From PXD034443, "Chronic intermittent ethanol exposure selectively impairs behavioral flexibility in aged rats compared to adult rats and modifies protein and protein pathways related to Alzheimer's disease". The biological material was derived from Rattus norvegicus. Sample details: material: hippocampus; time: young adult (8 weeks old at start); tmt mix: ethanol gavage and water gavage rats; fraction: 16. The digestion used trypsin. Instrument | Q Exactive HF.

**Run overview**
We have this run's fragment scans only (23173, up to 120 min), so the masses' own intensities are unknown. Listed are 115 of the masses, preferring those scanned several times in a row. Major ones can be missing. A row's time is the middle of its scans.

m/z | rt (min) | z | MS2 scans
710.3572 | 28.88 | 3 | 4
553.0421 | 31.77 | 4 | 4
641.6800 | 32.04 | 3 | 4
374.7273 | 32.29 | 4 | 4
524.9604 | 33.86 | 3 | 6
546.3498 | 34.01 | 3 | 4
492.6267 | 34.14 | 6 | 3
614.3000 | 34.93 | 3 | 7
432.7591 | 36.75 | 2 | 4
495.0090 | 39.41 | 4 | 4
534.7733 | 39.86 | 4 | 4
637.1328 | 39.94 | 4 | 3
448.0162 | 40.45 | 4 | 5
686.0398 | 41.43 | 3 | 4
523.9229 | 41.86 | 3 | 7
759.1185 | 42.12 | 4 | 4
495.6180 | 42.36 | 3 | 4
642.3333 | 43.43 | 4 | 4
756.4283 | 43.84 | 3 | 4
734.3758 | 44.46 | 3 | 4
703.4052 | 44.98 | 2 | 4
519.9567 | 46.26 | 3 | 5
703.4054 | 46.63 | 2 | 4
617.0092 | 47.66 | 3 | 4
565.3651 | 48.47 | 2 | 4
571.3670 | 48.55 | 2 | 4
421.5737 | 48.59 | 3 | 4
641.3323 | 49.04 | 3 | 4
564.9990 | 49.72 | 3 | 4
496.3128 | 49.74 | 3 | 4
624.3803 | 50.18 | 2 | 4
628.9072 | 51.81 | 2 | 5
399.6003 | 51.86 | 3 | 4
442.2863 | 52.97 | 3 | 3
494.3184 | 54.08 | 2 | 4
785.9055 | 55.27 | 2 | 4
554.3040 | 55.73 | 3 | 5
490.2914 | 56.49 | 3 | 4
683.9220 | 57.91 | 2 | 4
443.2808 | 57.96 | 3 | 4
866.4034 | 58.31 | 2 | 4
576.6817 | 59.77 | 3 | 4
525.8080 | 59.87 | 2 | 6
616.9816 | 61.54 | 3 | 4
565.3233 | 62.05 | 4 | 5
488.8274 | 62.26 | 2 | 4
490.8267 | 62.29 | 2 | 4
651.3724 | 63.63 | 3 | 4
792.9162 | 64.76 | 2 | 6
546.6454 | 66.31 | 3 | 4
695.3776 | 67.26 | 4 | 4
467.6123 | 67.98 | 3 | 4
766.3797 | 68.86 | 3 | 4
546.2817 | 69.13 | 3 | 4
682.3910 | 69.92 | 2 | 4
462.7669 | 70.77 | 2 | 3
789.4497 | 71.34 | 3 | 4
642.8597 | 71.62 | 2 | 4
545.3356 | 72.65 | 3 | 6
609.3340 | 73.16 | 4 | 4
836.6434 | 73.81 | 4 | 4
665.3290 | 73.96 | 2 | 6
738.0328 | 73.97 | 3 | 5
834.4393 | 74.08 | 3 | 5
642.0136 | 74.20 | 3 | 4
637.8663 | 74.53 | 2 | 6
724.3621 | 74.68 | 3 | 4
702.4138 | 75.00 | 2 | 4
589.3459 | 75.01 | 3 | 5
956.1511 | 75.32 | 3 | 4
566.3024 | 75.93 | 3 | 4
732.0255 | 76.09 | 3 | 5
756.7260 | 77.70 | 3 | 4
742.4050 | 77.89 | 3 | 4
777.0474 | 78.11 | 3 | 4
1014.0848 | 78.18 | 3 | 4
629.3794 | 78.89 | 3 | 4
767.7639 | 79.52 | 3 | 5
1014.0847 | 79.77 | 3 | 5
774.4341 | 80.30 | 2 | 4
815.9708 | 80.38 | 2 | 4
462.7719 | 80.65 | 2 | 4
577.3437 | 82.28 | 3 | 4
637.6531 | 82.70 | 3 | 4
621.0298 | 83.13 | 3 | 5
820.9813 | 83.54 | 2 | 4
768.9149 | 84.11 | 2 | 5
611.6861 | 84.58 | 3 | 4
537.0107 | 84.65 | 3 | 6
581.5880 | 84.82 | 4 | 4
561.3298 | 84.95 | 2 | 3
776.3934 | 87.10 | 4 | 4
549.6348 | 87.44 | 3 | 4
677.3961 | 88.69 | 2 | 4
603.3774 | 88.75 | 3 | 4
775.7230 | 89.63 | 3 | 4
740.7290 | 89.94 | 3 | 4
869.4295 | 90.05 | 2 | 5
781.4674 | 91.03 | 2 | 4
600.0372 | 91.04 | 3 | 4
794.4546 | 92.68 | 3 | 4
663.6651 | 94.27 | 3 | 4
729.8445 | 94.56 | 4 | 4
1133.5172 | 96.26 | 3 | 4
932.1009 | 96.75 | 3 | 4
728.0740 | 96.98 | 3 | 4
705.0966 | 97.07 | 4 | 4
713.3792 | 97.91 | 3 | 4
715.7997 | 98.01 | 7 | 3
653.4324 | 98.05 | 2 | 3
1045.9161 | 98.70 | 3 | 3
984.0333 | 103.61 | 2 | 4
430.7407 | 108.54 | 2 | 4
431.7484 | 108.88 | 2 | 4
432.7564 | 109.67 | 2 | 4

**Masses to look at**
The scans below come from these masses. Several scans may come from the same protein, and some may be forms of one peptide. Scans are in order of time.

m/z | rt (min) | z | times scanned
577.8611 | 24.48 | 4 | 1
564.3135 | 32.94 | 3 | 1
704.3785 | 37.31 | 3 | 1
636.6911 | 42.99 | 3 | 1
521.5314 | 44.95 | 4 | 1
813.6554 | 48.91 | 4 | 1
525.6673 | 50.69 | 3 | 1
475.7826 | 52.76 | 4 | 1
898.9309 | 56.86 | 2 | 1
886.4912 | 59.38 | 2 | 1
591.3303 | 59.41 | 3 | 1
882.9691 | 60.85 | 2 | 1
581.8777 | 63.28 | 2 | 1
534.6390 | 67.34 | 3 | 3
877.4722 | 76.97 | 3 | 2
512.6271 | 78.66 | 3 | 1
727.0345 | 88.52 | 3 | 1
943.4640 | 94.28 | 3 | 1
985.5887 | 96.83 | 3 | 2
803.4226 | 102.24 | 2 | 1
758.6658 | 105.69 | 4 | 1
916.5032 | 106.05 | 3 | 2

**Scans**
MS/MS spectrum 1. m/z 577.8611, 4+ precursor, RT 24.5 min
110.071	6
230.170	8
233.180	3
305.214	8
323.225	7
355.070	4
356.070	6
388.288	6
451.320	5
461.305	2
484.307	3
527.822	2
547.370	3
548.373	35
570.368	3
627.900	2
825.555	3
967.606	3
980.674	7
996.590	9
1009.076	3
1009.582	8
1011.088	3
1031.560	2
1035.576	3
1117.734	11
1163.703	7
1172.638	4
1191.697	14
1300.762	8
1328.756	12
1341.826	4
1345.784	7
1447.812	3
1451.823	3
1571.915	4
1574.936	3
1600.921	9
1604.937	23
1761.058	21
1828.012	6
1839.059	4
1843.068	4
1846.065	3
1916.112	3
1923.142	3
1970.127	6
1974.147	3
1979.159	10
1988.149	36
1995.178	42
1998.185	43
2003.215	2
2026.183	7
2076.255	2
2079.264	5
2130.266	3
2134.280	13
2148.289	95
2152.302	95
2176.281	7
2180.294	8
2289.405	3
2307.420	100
What each peak is:
451.320: y(1) +K(+304.21)
548.373: y(2) +P
980.674: y(3) +K(+304.21)
1117.734: y(4) +H
627.900: y(5)^2+ +H
1341.826: y(6) +S
1571.915: y(8) +TE
967.606: b(3) +(+304.21)-K(+304.21)TE
484.307: b(3)^2+
527.822: b(4)^2+ +S
1191.697: b(5) +H
1328.756: b(6) +H
1761.058: b(7) +K(+304.21)
1163.703: a(5)
1300.762: a(6)
110.071: H immonium
305.214: tag ion
Peptide matches: {"(+304.21)-K(+304.21)TESHHK(+304.21)PK(+304.21)": "99%"}
Protein: Histone H2A type 1-F (Q64598)

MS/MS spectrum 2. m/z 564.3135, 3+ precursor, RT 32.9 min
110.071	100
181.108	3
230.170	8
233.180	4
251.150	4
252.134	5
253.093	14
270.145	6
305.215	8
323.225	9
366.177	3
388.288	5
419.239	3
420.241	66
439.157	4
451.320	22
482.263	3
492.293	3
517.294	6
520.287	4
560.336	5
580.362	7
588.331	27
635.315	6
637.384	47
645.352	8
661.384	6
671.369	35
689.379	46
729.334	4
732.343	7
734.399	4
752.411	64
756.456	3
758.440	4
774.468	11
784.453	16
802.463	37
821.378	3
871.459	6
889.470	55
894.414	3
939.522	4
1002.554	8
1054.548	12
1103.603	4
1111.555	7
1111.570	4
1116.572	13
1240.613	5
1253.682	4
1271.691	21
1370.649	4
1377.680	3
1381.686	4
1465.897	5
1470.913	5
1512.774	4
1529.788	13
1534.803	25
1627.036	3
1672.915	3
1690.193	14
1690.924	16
What each peak is:
451.320: y(1) +K(+304.21)
580.362: y(2) +E
637.384: y(3) +G
752.411: y(4) +D
889.470: y(5) +H
1002.554: y(6) +L
1103.603: y(7) +T
1271.691: y(9) +PA
420.241: b(1) +(+304.21)-D
517.294: b(2) +P
588.331: b(3) +A
689.379: b(4) +T
802.463: b(5) +L
939.522: b(6) +H
1054.548: b(7) +D
1111.570: b(8) +G
1240.613: b(9) +E
734.399: y(4)-H2O
871.459: y(5)-H2O
1253.682: y(9)-H2O
671.369: b(4)-H2O
784.453: b(5)-H2O
560.336: a(3)
661.384: a(4)
774.468: a(5)
1690.924: parent
251.150: internal-LH
252.134: internal-PAT-H2O
253.093: internal-HD
270.145: internal-PAT
366.177: internal-LHD
439.157: internal-HDGE
520.287: internal-PATLH
635.315: internal-PATLHD
110.071: H immonium
305.215: tag ion
Peptide matches: {"(+304.21)-DPATLHDGEK(+304.21)": "99%"}
Protein: Calmodulin-regulated spectrin-associated protein 1 (Camsap1, D3Z8E6)

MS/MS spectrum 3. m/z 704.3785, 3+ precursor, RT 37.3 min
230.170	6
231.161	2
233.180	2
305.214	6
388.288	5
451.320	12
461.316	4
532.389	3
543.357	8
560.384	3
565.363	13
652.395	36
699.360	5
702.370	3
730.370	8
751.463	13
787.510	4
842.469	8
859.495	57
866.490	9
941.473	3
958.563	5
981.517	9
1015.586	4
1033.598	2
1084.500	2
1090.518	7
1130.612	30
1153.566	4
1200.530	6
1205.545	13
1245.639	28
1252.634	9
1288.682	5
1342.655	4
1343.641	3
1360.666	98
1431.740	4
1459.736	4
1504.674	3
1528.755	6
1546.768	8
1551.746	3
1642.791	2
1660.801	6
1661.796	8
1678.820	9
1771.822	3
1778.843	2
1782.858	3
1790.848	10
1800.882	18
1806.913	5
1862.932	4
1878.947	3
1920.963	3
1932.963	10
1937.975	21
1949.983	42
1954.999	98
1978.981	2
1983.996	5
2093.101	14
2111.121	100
What each peak is:
451.320: y(1) +K(+304.21)
565.363: y(2) +N
652.395: y(3) +S
751.463: y(4) +V
866.490: y(5) +D
981.517: y(6) +D
1153.566: y(8) +GD
1252.634: y(9) +V
1551.746: y(12) +PSD
461.316: b(1) +(+304.21)-R
231.161: b(1)^2+
560.384: b(2) +V
859.495: b(5) +PSD
958.563: b(6) +V
1015.586: b(7) +G
1130.612: b(8) +D
1245.639: b(9) +D
1360.666: b(10) +D
1459.736: b(11) +V
730.370: b(11)^2+
1546.768: b(12) +S
1660.801: b(13) +N
543.357: b(2)-NH3
842.469: b(5)-NH3
1342.655: b(10)-H2O
1343.641: b(10)-NH3
1528.755: b(12)-H2O
1642.791: b(13)-H2O
532.389: a(2)
1431.740: a(11)
2111.121: parent
305.214: tag ion
1661.796: b(13) isotope
Peptide matches: {"(+304.21)-RVPSDVGDDDVSNK(+304.21)": "99%"}
Protein: Syndecan-4 (Sdc4, P34901)

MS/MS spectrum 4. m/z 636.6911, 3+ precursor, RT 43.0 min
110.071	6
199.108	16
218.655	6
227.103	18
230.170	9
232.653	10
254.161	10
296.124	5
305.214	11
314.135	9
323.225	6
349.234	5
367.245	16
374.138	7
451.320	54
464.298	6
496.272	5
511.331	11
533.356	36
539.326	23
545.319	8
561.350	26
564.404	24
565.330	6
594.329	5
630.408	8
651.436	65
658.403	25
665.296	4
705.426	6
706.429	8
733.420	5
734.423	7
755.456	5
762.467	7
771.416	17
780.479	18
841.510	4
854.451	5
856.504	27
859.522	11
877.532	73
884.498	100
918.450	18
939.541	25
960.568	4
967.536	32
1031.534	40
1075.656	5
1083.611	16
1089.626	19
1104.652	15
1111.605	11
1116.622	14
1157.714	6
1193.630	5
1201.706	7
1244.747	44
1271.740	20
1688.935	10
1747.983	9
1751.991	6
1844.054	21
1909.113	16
What each peak is:
451.320: y(1) +K(+304.21)
564.404: y(2) +L
651.436: y(3) +S
780.479: y(4) +E
877.532: y(5) +P
771.416: y(11)^2+
367.245: b(3) +LPR
464.298: b(4) +P
232.653: b(4)^2+
561.350: b(5) +P
658.403: b(6) +P
755.456: b(7) +P
884.498: b(8) +E
1031.534: b(9) +M(+15.99)
762.467: y(4)-H2O
859.522: y(5)-H2O
960.568: y(6)-CH4SO
349.234: b(3)-H2O
967.536: b(9)-CH4SO
1193.630: b(11)-CH4SO
533.356: a(5)
630.408: a(6)
856.504: a(8)
199.108: internal-PE-CO
227.103: internal-PE
254.161: internal-PR
296.124: internal-PES-H2O
314.135: internal-PES
374.138: internal-PEM(+15.99)
545.319: internal-PRPPP
665.296: internal-PPPPEM(+15.99)
305.214: tag ion
Peptide matches: {"LPRPPPPEM(+15.99)PESLK(+304.21)": "99%"}
Protein: Solute carrier family 25 member 3 (Slc25a3, P16036)

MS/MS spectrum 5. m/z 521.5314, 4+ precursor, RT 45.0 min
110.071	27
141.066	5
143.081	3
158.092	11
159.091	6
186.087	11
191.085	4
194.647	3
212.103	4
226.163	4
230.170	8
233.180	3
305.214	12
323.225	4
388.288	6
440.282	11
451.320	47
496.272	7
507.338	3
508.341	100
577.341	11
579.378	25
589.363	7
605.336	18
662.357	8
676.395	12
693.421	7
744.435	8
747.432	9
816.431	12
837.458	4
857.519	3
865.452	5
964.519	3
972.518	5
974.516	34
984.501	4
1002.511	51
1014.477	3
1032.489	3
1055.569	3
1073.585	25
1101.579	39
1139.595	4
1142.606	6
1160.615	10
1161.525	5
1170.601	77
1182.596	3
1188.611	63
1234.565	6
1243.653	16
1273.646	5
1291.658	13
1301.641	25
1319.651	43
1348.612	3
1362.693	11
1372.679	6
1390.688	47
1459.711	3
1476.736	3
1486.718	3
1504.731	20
What each peak is:
451.320: y(1) +K(+304.21)
226.163: y(1)^2+
508.341: y(2) +G
579.378: y(3) +A
693.421: y(4) +N
605.336: b(2) +(+304.21)-HY
662.357: b(3) +G
816.431: b(5) +PG
1002.511: b(6) +W
1101.579: b(7) +V
1188.611: b(8) +S
1319.651: b(9) +M
1390.688: b(10) +A
1504.731: b(11) +N
676.395: y(4)-NH3
747.432: y(5)-NH3
964.519: y(7)-H2O
984.501: b(6)-H2O
1170.601: b(8)-H2O
1301.641: b(9)-H2O
1372.679: b(10)-H2O
1486.718: b(11)-H2O
577.341: a(2)
974.516: a(6)
1073.585: a(7)
1160.615: a(8)
1291.658: a(9)
1362.693: a(10)
1476.736: a(11)
158.092: internal-AN-CO
186.087: internal-AN
212.103: internal-GPG
110.071: H immonium
159.091: W immonium
305.214: tag ion
Peptide matches: {"(+304.21)-HYGPGWVSMANAGK(+304.21)": "99%"}
Protein: Peptidyl-prolyl cis-trans isomerase B (Ppib, P24368)

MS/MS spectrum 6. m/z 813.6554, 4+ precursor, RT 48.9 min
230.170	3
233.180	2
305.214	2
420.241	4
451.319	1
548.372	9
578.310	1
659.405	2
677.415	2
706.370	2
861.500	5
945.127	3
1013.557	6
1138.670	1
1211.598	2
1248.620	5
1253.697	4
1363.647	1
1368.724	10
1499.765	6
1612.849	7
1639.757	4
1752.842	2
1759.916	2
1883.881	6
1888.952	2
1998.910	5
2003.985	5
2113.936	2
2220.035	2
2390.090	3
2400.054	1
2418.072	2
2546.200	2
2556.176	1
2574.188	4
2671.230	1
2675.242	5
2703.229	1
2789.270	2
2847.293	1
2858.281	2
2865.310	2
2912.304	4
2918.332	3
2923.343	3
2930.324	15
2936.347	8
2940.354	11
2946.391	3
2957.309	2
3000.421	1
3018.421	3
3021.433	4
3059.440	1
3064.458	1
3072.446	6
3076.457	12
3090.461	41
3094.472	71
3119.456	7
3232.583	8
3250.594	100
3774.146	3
What each peak is: nothing assigned
Peptide matches: unassigned

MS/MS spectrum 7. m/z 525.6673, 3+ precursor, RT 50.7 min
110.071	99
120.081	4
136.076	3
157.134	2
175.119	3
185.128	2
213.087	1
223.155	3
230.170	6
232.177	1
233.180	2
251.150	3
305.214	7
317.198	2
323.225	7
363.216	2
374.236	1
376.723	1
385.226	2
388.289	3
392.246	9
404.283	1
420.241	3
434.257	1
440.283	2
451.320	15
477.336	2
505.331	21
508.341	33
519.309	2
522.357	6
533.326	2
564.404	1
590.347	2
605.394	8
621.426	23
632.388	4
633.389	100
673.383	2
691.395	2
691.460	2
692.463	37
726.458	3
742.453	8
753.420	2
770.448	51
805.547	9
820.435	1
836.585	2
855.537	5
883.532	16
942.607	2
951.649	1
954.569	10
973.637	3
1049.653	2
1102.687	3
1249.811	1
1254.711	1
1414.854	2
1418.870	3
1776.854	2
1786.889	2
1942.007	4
What each peak is:
451.320: y(1) +K(+304.21)
508.341: y(2) +G
621.426: y(3) +L
692.463: y(4) +A
805.547: y(5) +L
942.607: y(6) +H
392.246: b(1) +(+304.21)-S
505.331: b(2) +I
633.389: b(3) +Q
770.448: b(4) +H
883.532: b(5) +L
954.569: b(6) +A
753.420: b(4)-NH3
376.723: b(4)-H2O^2+
477.336: a(2)
605.394: a(3)
742.453: a(4)
855.537: a(5)
157.134: internal-LA-CO
185.128: internal-LA
223.155: internal-HL-CO
251.150: internal-HL
110.071: H immonium
305.214: tag ion
Peptide matches: {"(+304.21)-SIQHLALGK(+304.21)": "99%"}
Protein: Capping protein regulator and myosin 1 linker 1 (Carmil1, A0A8I6A2B1)

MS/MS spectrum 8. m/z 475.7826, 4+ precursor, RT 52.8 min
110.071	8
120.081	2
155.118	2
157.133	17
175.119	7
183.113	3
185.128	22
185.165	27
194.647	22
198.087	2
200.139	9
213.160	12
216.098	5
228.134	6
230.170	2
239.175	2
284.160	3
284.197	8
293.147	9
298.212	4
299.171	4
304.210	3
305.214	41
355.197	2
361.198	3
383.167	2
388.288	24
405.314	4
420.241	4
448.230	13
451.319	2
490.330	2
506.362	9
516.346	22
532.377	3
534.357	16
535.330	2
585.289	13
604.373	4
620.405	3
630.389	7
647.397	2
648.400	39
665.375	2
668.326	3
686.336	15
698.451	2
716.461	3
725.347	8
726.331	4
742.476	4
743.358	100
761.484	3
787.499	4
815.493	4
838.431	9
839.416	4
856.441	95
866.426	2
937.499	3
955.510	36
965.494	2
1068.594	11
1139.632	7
What each peak is:
175.119: y(1) +R
361.198: y(2) +W
448.230: y(3) +S
585.289: y(4) +H
293.147: y(4)^2+
686.336: y(5) +T
743.358: y(6) +G
856.441: y(7) +I
955.510: y(8) +V
1068.594: y(9) +L
1139.632: y(10) +A
534.357: b(2) +(+304.21)-KT
648.400: b(3) +N
761.484: b(4) +L
668.326: y(5)-H2O
725.347: y(6)-H2O
726.331: y(6)-NH3
838.431: y(7)-H2O
839.416: y(7)-NH3
937.499: y(8)-H2O
516.346: b(2)-H2O
630.389: b(3)-H2O
815.493: b(5)-NH3
405.314: a(1)
506.362: a(2)
620.405: a(3)
157.133: internal-LA-CO
185.128: internal-LA
185.165: internal-LV-CO
198.087: internal-TN-H2O
200.139: internal-NL-CO
213.160: internal-LV
216.098: internal-TN
228.134: internal-NL
284.197: internal-ALV
298.212: internal-LAL
299.171: internal-NLA
383.167: internal-GTHS
110.071: H immonium
305.214: tag ion
Peptide matches: {"(+304.21)-KTNLALVIGTHSWR": "70%", "K(+304.21)TNLALVIGTHSWR": "30%"}
The site of the modification is ambiguous.
Protein: Sodium/calcium exchanger 2 (Slc8a2, P48768)

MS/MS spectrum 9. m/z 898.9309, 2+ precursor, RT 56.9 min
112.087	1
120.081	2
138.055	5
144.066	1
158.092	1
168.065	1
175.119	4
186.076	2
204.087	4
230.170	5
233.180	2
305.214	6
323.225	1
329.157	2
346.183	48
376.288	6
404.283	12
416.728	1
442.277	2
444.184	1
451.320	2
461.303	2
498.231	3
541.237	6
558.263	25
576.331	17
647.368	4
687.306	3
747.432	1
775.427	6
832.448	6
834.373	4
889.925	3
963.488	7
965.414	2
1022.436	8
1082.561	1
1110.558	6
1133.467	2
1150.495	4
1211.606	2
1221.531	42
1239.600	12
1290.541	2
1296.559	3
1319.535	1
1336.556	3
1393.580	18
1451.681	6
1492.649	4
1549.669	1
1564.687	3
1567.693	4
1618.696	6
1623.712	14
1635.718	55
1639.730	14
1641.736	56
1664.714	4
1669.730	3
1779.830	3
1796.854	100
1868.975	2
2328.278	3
What each peak is:
175.119: y(1) +R
346.183: y(4) +GGG
558.263: y(6) +PD
687.306: y(7) +E
834.373: y(8) +F
965.414: y(9) +M
1022.436: y(10) +G
1150.495: y(11) +Q
1221.531: y(12) +A
1336.556: y(13) +D
1393.580: y(14) +G
404.283: b(1) +(+304.21)-V
461.303: b(2) +G
576.331: b(3) +D
647.368: b(4) +A
775.427: b(5) +Q
832.448: b(6) +G
963.488: b(7) +M
1110.558: b(8) +F
1239.600: b(9) +E
1451.681: b(11) +PD
158.092: y(1)-NH3
329.157: y(4)-NH3
444.184: y(5)-NH3
541.237: y(6)-NH3
1133.467: y(11)-NH3
1319.535: y(13)-NH3
376.288: a(1)
747.432: a(5)
1082.561: a(8)
1211.606: a(9)
889.925: parent-H2O^2+
1796.854: parent
112.087: R-NH3 immonium
120.081: F immonium
305.214: tag ion
Peptide matches: {"(+304.21)-VGDAQGMFEPDGGGR": "99%"}
Protein: Sodium/calcium exchanger 2 (Slc8a2, P48768)

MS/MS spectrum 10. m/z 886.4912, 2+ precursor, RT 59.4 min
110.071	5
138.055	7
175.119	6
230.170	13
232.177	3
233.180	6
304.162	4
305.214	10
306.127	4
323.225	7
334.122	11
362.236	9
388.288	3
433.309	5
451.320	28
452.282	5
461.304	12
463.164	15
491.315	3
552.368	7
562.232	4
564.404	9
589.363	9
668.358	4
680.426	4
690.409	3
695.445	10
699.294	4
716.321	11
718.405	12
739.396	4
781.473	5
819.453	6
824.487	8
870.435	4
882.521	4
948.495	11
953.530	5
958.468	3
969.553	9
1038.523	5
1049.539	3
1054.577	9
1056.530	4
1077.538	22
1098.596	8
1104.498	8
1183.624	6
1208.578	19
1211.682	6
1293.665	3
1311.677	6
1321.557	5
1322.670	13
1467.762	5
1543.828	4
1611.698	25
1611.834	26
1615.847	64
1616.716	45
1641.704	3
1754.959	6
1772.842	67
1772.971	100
What each peak is:
451.320: y(1) +K(+304.21)
564.404: y(2) +L
695.445: y(3) +M
824.487: y(4) +E
953.530: y(5) +E
1054.577: y(6) +T
1183.624: y(7) +E
1311.677: y(8) +Q
362.236: b(1) +(+304.21)-G
461.304: b(2) +V
589.363: b(3) +Q
718.405: b(4) +E
819.453: b(5) +T
948.495: b(6) +E
1077.538: b(7) +E
1208.578: b(8) +M
1293.665: y(8)-H2O
433.309: a(2)
690.409: a(4)
1049.539: a(7)
305.214: tag ion
Peptide matches: {"(+304.21)-GVQETEEMLK(+304.21)": "99%"}
Protein: Mitochondrial ubiquitin ligase activator of NFKB 1 (Mul1, A6ITH8)

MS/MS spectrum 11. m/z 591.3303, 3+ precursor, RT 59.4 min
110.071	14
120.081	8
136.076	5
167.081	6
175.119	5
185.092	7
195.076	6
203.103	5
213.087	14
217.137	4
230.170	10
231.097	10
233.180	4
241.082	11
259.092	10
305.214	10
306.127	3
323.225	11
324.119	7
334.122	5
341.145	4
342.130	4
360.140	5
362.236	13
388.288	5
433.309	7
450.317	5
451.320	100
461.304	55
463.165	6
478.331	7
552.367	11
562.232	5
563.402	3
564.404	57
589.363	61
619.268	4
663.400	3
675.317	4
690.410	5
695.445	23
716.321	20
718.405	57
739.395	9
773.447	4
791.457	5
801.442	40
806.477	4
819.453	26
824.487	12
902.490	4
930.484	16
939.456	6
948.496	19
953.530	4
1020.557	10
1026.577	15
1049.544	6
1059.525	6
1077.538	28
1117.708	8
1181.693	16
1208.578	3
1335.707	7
The same neutral mass as scan 10, at another charge and at about the same time. Shared peaks include scan 10's b(6), b(7), b(8), y(1), y(2), y(3), y(4) and y(5).
What each peak is:
451.320: y(1) +K(+304.21)
564.404: y(2) +L
695.445: y(3) +M
824.487: y(4) +E
953.530: y(5) +E
362.236: b(1) +(+304.21)-G
461.304: b(2) +V
589.363: b(3) +Q
718.405: b(4) +E
819.453: b(5) +T
948.496: b(6) +E
1077.538: b(7) +E
1208.578: b(8) +M
806.477: y(4)-H2O
801.442: b(5)-H2O
930.484: b(6)-H2O
1059.525: b(7)-H2O
433.309: a(2)
690.410: a(4)
791.457: a(5)
1049.544: a(7)
203.103: internal-ET-CO
213.087: internal-ET-H2O
231.097: internal-ET
241.082: internal-EE-H2O
259.092: internal-EE
342.130: internal-ETE-H2O
360.140: internal-ETE
305.214: tag ion
Peptide matches: {"(+304.21)-GVQETEEMLK(+304.21)": "99%"}
Protein: Mitochondrial ubiquitin ligase activator of NFKB 1 (Mul1, A6ITH8)

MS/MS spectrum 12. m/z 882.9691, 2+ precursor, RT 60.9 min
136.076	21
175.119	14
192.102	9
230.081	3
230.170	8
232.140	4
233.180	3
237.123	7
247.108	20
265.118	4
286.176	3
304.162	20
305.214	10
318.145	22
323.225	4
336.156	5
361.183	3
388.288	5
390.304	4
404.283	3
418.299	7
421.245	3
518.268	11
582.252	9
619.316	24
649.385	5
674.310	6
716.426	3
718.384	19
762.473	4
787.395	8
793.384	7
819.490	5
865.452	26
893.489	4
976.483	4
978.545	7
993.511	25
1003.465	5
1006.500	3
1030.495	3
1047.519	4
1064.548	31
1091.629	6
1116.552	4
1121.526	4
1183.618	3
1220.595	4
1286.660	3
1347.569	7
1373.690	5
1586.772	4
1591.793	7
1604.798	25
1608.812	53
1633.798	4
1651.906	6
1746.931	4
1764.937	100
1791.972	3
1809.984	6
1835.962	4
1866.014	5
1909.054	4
What each peak is:
175.119: y(1) +R
232.140: y(2) +G
361.183: y(3) +E
674.310: y(6) +PSE
787.395: y(7) +L
1003.465: y(9) +SE
1116.552: y(10) +I
1286.660: y(12) +GL
1373.690: y(13) +S
649.385: b(4)
762.473: b(5) +I
978.545: b(7) +SE
1091.629: b(8) +L
1764.937: parent
305.214: tag ion
Peptide matches: {"(+304.21)-SSGLISELPSEEGR": "90%"}
Protein: Capping protein regulator and myosin 1 linker 1 (Carmil1, A0A8I6A2B1)

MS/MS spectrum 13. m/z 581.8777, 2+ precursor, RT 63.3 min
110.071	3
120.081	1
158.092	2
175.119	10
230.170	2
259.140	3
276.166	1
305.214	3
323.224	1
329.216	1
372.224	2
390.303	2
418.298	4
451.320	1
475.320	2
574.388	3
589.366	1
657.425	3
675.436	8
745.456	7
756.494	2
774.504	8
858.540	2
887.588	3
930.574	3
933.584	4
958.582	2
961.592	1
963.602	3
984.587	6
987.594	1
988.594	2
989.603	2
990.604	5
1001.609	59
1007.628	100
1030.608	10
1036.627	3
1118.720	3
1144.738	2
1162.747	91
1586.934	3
What each peak is:
175.119: y(1) +R
276.166: y(2) +T
589.366: y(5) +TVL
745.456: y(7) +GV
418.298: b(1) +(+304.21)-L
475.320: b(2) +G
574.388: b(3) +V
675.436: b(4) +T
774.504: b(5) +V
887.588: b(6) +L
158.092: y(1)-NH3
259.140: y(2)-NH3
372.224: y(3)-NH3
657.425: b(4)-H2O
756.494: b(5)-H2O
390.303: a(1)
1162.747: parent
305.214: tag ion
Peptide matches: {"(+304.21)-LGVTVLTR": "99%"}
Protein: Carbonyl reductase [NADPH] 3 (Cbr3, B2GV72)

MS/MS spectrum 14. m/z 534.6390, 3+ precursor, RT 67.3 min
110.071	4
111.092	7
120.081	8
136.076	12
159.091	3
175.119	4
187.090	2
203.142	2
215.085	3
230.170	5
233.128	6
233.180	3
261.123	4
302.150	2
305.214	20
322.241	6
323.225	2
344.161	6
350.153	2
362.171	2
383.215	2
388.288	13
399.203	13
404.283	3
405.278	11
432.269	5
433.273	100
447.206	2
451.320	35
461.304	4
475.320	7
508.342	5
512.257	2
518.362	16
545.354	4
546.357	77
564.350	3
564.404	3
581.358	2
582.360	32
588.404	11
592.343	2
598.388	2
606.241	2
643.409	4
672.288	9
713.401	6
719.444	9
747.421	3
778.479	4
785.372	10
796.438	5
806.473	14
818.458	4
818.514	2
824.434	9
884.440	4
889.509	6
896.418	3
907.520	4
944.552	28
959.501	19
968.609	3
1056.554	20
What each peak is:
451.320: y(1) +K(+304.21)
582.360: y(2) +M
713.401: y(3) +M
796.438: y(4) +T(-18.01)
959.501: y(5) +Y
1056.554: y(6) +P
433.273: b(1) +(+304.21)-Q
546.357: b(2) +I
643.409: b(3) +P
806.473: b(4) +Y
889.509: b(5) +T(-18.01)
564.350: y(2)-H2O
405.278: a(1)
518.362: a(2)
778.479: a(4)
187.090: internal-T(-18.01)M-CO
215.085: internal-T(-18.01)M
233.128: internal-PY-CO
261.123: internal-PY
344.161: internal-PYT(-18.01)
606.241: internal-PYT(-18.01)MM
136.076: Y immonium
305.214: tag ion
Peptide matches: {"(+304.21)-QIPYT(-18.01)MMK(+304.21)": "90%"}
Protein: Solute carrier family 25 member 3 (Slc25a3, P16036)

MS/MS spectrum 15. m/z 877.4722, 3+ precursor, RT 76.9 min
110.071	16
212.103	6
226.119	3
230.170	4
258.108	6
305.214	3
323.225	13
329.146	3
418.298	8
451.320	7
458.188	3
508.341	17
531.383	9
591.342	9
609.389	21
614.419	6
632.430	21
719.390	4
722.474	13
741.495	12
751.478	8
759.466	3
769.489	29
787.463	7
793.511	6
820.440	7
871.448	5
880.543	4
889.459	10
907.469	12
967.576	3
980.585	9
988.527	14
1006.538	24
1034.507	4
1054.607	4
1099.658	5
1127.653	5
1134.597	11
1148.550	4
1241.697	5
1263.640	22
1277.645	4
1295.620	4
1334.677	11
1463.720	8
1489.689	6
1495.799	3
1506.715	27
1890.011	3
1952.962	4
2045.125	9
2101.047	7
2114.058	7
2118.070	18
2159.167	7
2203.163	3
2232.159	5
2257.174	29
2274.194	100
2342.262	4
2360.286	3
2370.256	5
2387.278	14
What each peak is:
451.320: y(1) +K(+304.21)
508.341: y(2) +G
609.389: y(3) +T
722.474: y(4) +I
793.511: y(5) +A
880.543: y(6) +S
967.576: y(7) +S
1054.607: y(8) +S
719.390: b(4)
820.440: b(5) +T
907.469: b(6) +S
1006.538: b(7) +V
1134.597: b(8) +Q
1263.640: b(9) +E
1334.677: b(10) +A
1463.720: b(11) +E
889.459: b(6)-H2O
988.527: b(7)-H2O
329.146: internal-QEA
458.188: internal-QEAE
305.214: tag ion
Peptide matches: {"(+304.21)-EGLDTSVQEAELSSSAITGK(+304.21)": "99%"}
Protein: Calmodulin-regulated spectrin-associated protein 1 (Camsap1, D3Z8E6)

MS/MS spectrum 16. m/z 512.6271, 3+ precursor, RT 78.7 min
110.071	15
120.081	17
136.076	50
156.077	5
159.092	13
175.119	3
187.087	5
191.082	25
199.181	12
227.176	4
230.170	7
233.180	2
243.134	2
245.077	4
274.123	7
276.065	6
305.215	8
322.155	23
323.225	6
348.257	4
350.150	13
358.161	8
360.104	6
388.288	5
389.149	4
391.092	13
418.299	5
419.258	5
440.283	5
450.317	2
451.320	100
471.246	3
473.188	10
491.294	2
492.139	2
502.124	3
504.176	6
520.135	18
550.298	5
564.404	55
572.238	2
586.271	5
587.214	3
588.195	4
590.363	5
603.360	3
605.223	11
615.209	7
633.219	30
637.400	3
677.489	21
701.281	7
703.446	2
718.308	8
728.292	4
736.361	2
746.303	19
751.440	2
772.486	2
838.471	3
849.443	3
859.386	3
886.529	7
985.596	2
What each peak is:
451.320: y(1) +K(+304.21)
564.404: y(2) +I
677.489: y(3) +L
274.123: b(2) +IC(+57.02)
389.149: b(3) +D
504.176: b(4) +D
633.219: b(5) +E
746.303: b(6) +L
859.386: b(7) +I
615.209: b(5)-H2O
728.292: b(6)-H2O
605.223: a(5)
718.308: a(6)
358.161: internal-DEL
360.104: internal-DDE
391.092: internal-C(+57.02)DD
471.246: internal-DELI
473.188: internal-DDEL
520.135: internal-C(+57.02)DDE
305.215: tag ion
Peptide matches: {"IC(+57.02)DDELILIK(+304.21)": "99%"}
Protein: T-complex protein 1 subunit alpha (Tcp1, P28480)

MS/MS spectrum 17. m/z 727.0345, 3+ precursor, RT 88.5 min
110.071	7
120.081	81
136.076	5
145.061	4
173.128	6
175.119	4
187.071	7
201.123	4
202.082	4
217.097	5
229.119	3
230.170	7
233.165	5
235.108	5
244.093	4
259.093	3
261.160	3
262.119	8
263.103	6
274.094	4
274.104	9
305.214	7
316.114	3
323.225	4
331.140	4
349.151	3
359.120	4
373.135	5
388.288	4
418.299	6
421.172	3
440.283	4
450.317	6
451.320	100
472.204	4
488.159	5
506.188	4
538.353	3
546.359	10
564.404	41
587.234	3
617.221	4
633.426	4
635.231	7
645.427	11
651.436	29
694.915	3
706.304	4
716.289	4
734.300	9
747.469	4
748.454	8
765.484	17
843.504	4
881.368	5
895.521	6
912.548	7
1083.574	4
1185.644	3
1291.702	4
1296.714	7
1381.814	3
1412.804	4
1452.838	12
What each peak is:
451.320: y(1) +K(+304.21)
564.404: y(2) +L
651.436: y(3) +S
765.484: y(4) +N
912.548: y(5) +F
1185.644: y(8) +SGE
263.103: b(2) +FD
506.188: b(5) +GGE
635.231: b(6) +E
734.300: b(7) +V
881.368: b(8) +F
633.426: y(3)-H2O
747.469: y(4)-H2O
748.454: y(4)-NH3
895.521: y(5)-NH3
617.221: b(6)-H2O
716.289: b(7)-H2O
235.108: a(2)
706.304: a(7)
145.061: internal-SG
173.128: internal-LS-CO
187.071: internal-GE
201.123: internal-LS
202.082: internal-NS
229.119: internal-EV
233.165: internal-FL-CO
244.093: internal-GGE
259.093: internal-EE
261.160: internal-FL
262.119: internal-FN
274.104: internal-SGE
316.114: internal-GEE
331.140: internal-FNS-H2O
349.151: internal-FNS
359.120: internal-DGGE
373.135: internal-GGEE
421.172: internal-SGEF
120.081: F immonium
305.214: tag ion
Peptide matches: {"FDGGEEVFLSGEFNSLK(+304.21)": "99%"}
Protein: 2,4-dienoyl-CoA reductase [(3E)-enoyl-CoA-producing], mitochondrial (Decr1, Q64591)

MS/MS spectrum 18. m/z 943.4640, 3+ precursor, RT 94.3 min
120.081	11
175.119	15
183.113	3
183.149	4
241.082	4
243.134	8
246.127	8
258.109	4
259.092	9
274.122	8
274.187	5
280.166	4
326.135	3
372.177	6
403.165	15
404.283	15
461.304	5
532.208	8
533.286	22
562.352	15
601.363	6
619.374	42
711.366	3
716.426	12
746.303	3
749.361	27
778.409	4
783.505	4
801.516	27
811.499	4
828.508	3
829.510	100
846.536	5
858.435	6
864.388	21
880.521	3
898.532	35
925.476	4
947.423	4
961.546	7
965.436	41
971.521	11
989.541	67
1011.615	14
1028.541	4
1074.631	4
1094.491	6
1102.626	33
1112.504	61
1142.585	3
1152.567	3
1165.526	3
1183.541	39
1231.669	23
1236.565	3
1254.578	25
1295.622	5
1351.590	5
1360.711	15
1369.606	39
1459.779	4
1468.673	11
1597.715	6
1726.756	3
What each peak is:
175.119: y(1) +R
274.187: y(2) +V
533.286: y(4) +C(+57.02)V
749.361: y(6) +TD
864.388: y(7) +D
965.436: y(8) +T
1112.504: y(9) +F
1183.541: y(10) +A
1254.578: y(11) +A
1369.606: y(12) +D
1468.673: y(13) +V
1597.715: y(14) +E
1726.756: y(15) +E
404.283: b(1) +(+304.21)-V
461.304: b(2) +G
562.352: b(3) +T
619.374: b(4) +G
716.426: b(5) +P
829.510: b(6) +I
989.541: b(7) +C(+57.02)
1102.626: b(8) +L
1231.669: b(9) +E
1360.711: b(10) +E
1459.779: b(11) +V
947.423: y(8)-H2O
1094.491: y(9)-H2O
1165.526: y(10)-H2O
1236.565: y(11)-H2O
1351.590: y(12)-H2O
601.363: b(4)-H2O
811.499: b(6)-H2O
801.516: a(6)
961.546: a(7)
1074.631: a(8)
241.082: internal-EE-H2O
243.134: internal-LE
246.127: internal-IC(+57.02)-CO
258.109: internal-DAA
259.092: internal-EE
274.122: internal-IC(+57.02)
372.177: internal-LEE
403.165: internal-C(+57.02)LE
532.208: internal-C(+57.02)LEE
120.081: F immonium
Peptide matches: {"(+304.21)-VGTGPIC(+57.02)LEEVDAAFTDTDC(+57.02)VVR": "99%"}
Protein: Ubiquitin carboxyl-terminal hydrolase 19 (Usp19, Q6J1Y9)

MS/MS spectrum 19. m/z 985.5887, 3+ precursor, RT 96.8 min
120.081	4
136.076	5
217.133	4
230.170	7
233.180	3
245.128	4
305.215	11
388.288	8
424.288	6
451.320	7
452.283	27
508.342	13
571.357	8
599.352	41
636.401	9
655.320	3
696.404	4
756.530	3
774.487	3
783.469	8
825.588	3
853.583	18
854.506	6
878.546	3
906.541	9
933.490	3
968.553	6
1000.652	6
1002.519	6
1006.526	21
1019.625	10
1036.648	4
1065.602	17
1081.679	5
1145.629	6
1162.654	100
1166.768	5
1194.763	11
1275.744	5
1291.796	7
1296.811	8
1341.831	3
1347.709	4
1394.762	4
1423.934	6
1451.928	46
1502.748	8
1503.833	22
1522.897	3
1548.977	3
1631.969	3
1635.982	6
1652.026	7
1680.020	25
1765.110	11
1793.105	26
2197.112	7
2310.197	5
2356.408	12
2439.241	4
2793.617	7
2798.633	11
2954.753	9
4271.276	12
What each peak is:
451.320: y(1) +K(+304.21)
508.342: y(2) +G
636.401: y(3) +Q
783.469: y(4) +F
854.506: y(5) +A
968.553: y(6) +N
1065.602: y(7) +P
1162.654: y(8) +P
1275.744: y(9) +L
1503.833: y(11) +PM
2356.408: y(16)
452.283: b(1) +(+304.21)-F
599.352: b(2) +F
696.404: b(3) +P
906.541: b(5) +PI
1019.625: b(6) +L
1451.928: b(7) +K(+304.21)
1548.977: b(8) +P
1680.020: b(9) +M
1793.105: b(10) +L
1145.629: y(8)-NH3
424.288: a(1)
571.357: a(2)
878.546: a(5)
1423.934: a(7)
1652.026: a(9)
1765.110: a(10)
2954.753: parent
217.133: internal-FP-CO
245.128: internal-FP
655.320: internal-PPNAFQ
756.530: internal-PILK(+304.21)
774.487: internal-LK(+304.21)PM
853.583: internal-PPILK(+304.21)
120.081: F immonium
305.215: tag ion
Peptide matches: {"(+304.21)-FFPPILK(+304.21)PMLPPNAFQGK(+304.21)": "99%"}
Protein: 2,4-dienoyl-CoA reductase [(3E)-enoyl-CoA-producing], mitochondrial (Decr1, Q64591)

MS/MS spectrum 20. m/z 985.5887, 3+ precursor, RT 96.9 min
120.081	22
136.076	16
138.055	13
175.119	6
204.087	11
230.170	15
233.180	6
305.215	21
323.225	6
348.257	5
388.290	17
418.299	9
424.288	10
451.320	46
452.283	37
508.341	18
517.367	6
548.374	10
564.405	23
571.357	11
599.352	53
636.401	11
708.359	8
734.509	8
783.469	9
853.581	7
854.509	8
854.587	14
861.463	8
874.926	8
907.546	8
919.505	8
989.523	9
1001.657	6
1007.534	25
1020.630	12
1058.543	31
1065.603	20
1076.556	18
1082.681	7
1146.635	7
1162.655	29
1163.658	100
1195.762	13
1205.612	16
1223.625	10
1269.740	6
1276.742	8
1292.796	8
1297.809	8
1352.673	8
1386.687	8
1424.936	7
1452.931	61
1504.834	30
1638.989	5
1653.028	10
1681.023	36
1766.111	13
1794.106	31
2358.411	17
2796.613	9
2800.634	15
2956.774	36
The same precursor as scan 19 and at about the same time. The peaks in common include scan 19's b(2), y(1), y(2), y(3), y(4), y(5), y(7) and y(8).
What each peak is:
451.320: y(1) +K(+304.21)
508.341: y(2) +G
636.401: y(3) +Q
783.469: y(4) +F
854.509: y(5) +A
1065.603: y(7) +PN
1162.655: y(8) +P
452.283: b(1) +(+304.21)-F
599.352: b(2) +F
424.288: a(1)
571.357: a(2)
853.581: internal-PPILK(+304.21)
120.081: F immonium
305.215: tag ion
Peptide matches: {"(+304.21)-FFPPILK(+304.21)PMLPPNAFQGK(+304.21)": "99%"}
Protein: 2,4-dienoyl-CoA reductase [(3E)-enoyl-CoA-producing], mitochondrial (Decr1, Q64591)

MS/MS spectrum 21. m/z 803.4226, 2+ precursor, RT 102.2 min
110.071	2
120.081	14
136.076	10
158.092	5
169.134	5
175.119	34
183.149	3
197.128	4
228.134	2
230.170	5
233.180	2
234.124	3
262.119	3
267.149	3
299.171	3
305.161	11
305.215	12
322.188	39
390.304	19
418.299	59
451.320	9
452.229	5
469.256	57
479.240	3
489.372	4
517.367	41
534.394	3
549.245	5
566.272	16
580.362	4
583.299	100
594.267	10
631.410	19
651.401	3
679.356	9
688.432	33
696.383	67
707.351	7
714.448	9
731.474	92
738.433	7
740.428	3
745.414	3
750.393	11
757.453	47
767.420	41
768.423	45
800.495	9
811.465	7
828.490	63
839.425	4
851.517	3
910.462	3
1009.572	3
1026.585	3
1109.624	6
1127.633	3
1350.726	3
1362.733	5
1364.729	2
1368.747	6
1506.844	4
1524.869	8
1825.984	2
What each peak is:
175.119: y(1) +R
322.188: y(2) +F
469.256: y(3) +F
583.299: y(4) +N
696.383: y(5) +L
767.420: y(6) +A
418.299: b(1) +(+304.21)-L
517.367: b(2) +V
631.410: b(3) +N
688.432: b(4) +G
839.425: b(5) +C(+47.98)
910.462: b(6) +A
158.092: y(1)-NH3
305.161: y(2)-NH3
452.229: y(3)-NH3
566.272: y(4)-NH3
679.356: y(5)-NH3
750.393: y(6)-NH3
390.304: a(1)
489.372: a(2)
228.134: internal-LN
234.124: internal-NF-CO
262.119: internal-NF
299.171: internal-ALN
120.081: F immonium
305.215: tag ion
Peptide matches: {"(+304.21)-LVNGC(+47.98)ALNFFR": "90%"}
Protein: NADH dehydrogenase [ubiquinone] 1 alpha subcomplex subunit 8 (Ndufa8, F7EXQ7)

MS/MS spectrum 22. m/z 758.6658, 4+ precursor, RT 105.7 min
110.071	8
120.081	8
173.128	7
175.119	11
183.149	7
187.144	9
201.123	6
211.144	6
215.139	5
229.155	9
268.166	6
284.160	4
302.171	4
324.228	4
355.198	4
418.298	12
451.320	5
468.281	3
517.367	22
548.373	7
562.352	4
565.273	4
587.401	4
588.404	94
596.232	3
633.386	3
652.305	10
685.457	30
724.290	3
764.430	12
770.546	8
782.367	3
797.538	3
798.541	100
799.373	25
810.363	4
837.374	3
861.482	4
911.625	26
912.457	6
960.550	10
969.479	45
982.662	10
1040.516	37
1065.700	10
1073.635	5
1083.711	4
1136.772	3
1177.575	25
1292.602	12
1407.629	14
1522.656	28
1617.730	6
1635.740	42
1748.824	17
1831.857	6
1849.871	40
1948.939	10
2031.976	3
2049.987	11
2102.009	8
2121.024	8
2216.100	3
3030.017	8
What each peak is:
175.119: y(1) +R
565.273: y(4) +FQD
652.305: y(5) +S
799.373: y(6) +F
912.457: y(7) +I
969.479: y(8) +G
1040.516: y(9) +A
1177.575: y(10) +H
1292.602: y(11) +D
1407.629: y(12) +D
1522.656: y(13) +D
1635.740: y(14) +L
1748.824: y(15) +I
1849.871: y(16) +T
1948.939: y(17) +V
2049.987: y(18) +T
2121.024: y(19) +A
418.298: b(1) +(+304.21)-L
517.367: b(2) +V
588.404: b(3) +A
685.457: b(4) +P
798.541: b(5) +L
911.625: b(6) +L
982.662: b(7) +A
1083.711: b(8) +T
1617.730: y(14)-H2O
1831.857: y(16)-H2O
2031.976: y(18)-H2O
2216.100: y(20)-H2O
1065.700: b(8)-H2O
770.546: a(5)
173.128: internal-TV-CO
183.149: internal-PL-CO
187.144: internal-TI-CO
201.123: internal-TV
211.144: internal-PL
215.139: internal-TI
268.166: internal-VAP
284.160: internal-TVT-H2O
302.171: internal-TVT
324.228: internal-PLL
110.071: H immonium
120.081: F immonium
Peptide matches: {"(+304.21)-LVAPLLATVTILDDDHAGIFSFQDR": "99%"}
Protein: Sodium/calcium exchanger 2 (Slc8a2, P48768)

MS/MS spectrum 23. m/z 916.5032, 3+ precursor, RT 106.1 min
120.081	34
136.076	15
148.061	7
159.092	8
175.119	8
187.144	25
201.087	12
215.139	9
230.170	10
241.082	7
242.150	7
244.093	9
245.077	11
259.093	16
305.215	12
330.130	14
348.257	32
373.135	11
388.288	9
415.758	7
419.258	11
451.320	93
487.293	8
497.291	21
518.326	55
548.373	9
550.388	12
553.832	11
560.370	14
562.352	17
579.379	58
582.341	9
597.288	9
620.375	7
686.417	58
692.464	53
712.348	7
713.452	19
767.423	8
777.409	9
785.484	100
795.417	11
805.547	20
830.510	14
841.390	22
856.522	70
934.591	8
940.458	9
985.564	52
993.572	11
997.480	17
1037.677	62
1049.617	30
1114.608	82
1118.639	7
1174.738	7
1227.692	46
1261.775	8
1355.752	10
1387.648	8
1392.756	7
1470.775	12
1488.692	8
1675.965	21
What each peak is: nothing assigned
Peptide matches: no confident match

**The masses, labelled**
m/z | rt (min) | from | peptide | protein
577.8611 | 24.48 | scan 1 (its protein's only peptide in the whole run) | (+304.21)-K(+304.21)TESHHK(+304.21)PK(+304.21) | Histone H2A type 1-F (Q64598) (rests on one peptide)
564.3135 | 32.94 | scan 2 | (+304.21)-DPATLHDGEK(+304.21) | Camsap1
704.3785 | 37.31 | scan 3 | (+304.21)-RVPSDVGDDDVSNK(+304.21) | Sdc4
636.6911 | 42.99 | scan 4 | LPRPPPPEM(+15.99)PESLK(+304.21) | Slc25a3
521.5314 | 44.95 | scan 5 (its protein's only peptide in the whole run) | (+304.21)-HYGPGWVSMANAGK(+304.21) | Ppib (rests on one peptide)
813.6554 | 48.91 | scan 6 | not assigned | -
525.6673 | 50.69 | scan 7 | (+304.21)-SIQHLALGK(+304.21) | Carmil1
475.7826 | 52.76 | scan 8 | (+304.21)-KTNLALVIGTHSWR (site uncertain) | Slc8a2
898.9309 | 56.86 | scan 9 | (+304.21)-VGDAQGMFEPDGGGR | Slc8a2
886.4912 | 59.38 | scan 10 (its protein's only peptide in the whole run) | (+304.21)-GVQETEEMLK(+304.21) | Mul1 (rests on one peptide)
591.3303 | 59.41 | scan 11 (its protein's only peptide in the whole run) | (+304.21)-GVQETEEMLK(+304.21) | Mul1 (rests on one peptide)
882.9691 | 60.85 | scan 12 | (+304.21)-SSGLISELPSEEGR | Carmil1
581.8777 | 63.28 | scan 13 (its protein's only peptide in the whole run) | (+304.21)-LGVTVLTR | Cbr3 (rests on one peptide)
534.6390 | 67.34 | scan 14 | (+304.21)-QIPYT(-18.01)MMK(+304.21) | Slc25a3
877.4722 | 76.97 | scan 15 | (+304.21)-EGLDTSVQEAELSSSAITGK(+304.21) | Camsap1
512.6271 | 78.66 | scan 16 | IC(+57.02)DDELILIK(+304.21) | Tcp1
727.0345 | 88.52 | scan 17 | FDGGEEVFLSGEFNSLK(+304.21) | Decr1
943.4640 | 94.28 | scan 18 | (+304.21)-VGTGPIC(+57.02)LEEVDAAFTDTDC(+57.02)VVR | Usp19
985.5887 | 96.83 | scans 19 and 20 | (+304.21)-FFPPILK(+304.21)PMLPPNAFQGK(+304.21) | Decr1
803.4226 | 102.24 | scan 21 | (+304.21)-LVNGC(+47.98)ALNFFR | Ndufa8
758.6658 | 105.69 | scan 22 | (+304.21)-LVAPLLATVTILDDDHAGIFSFQDR | Slc8a2
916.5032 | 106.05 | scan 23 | not assigned | -

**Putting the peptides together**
- Scans 2 and 15: 2 peptides of Calmodulin-regulated spectrin-associated protein 1 (Camsap1, D3Z8E6). These scans cover residues 1000-1009 and 1201-1220 of its 1604 residues.
- Scans 4 and 14: 2 peptides of Solute carrier family 25 member 3 (Slc25a3, P16036). These scans cover residues 221-228 and 336-349 of its 356 residues.
- Scans 7 and 12: 2 peptides of Capping protein regulator and myosin 1 linker 1 (Carmil1, A0A8I6A2B1). These scans cover residues 510-518 and 973-986 of its 1423 residues.
- Scans 8, 9 and 22: 3 peptides of Sodium/calcium exchanger 2 (Slc8a2, P48768). These scans cover residues 487-501, 506-530 and 679-692 of its 921 residues.
- Scans 17, 19 and 20: 2 peptides of 2,4-dienoyl-CoA reductase [(3E)-enoyl-CoA-producing], mitochondrial (Decr1, Q64591). These scans cover residues 43-60 and 299-315 of its 335 residues.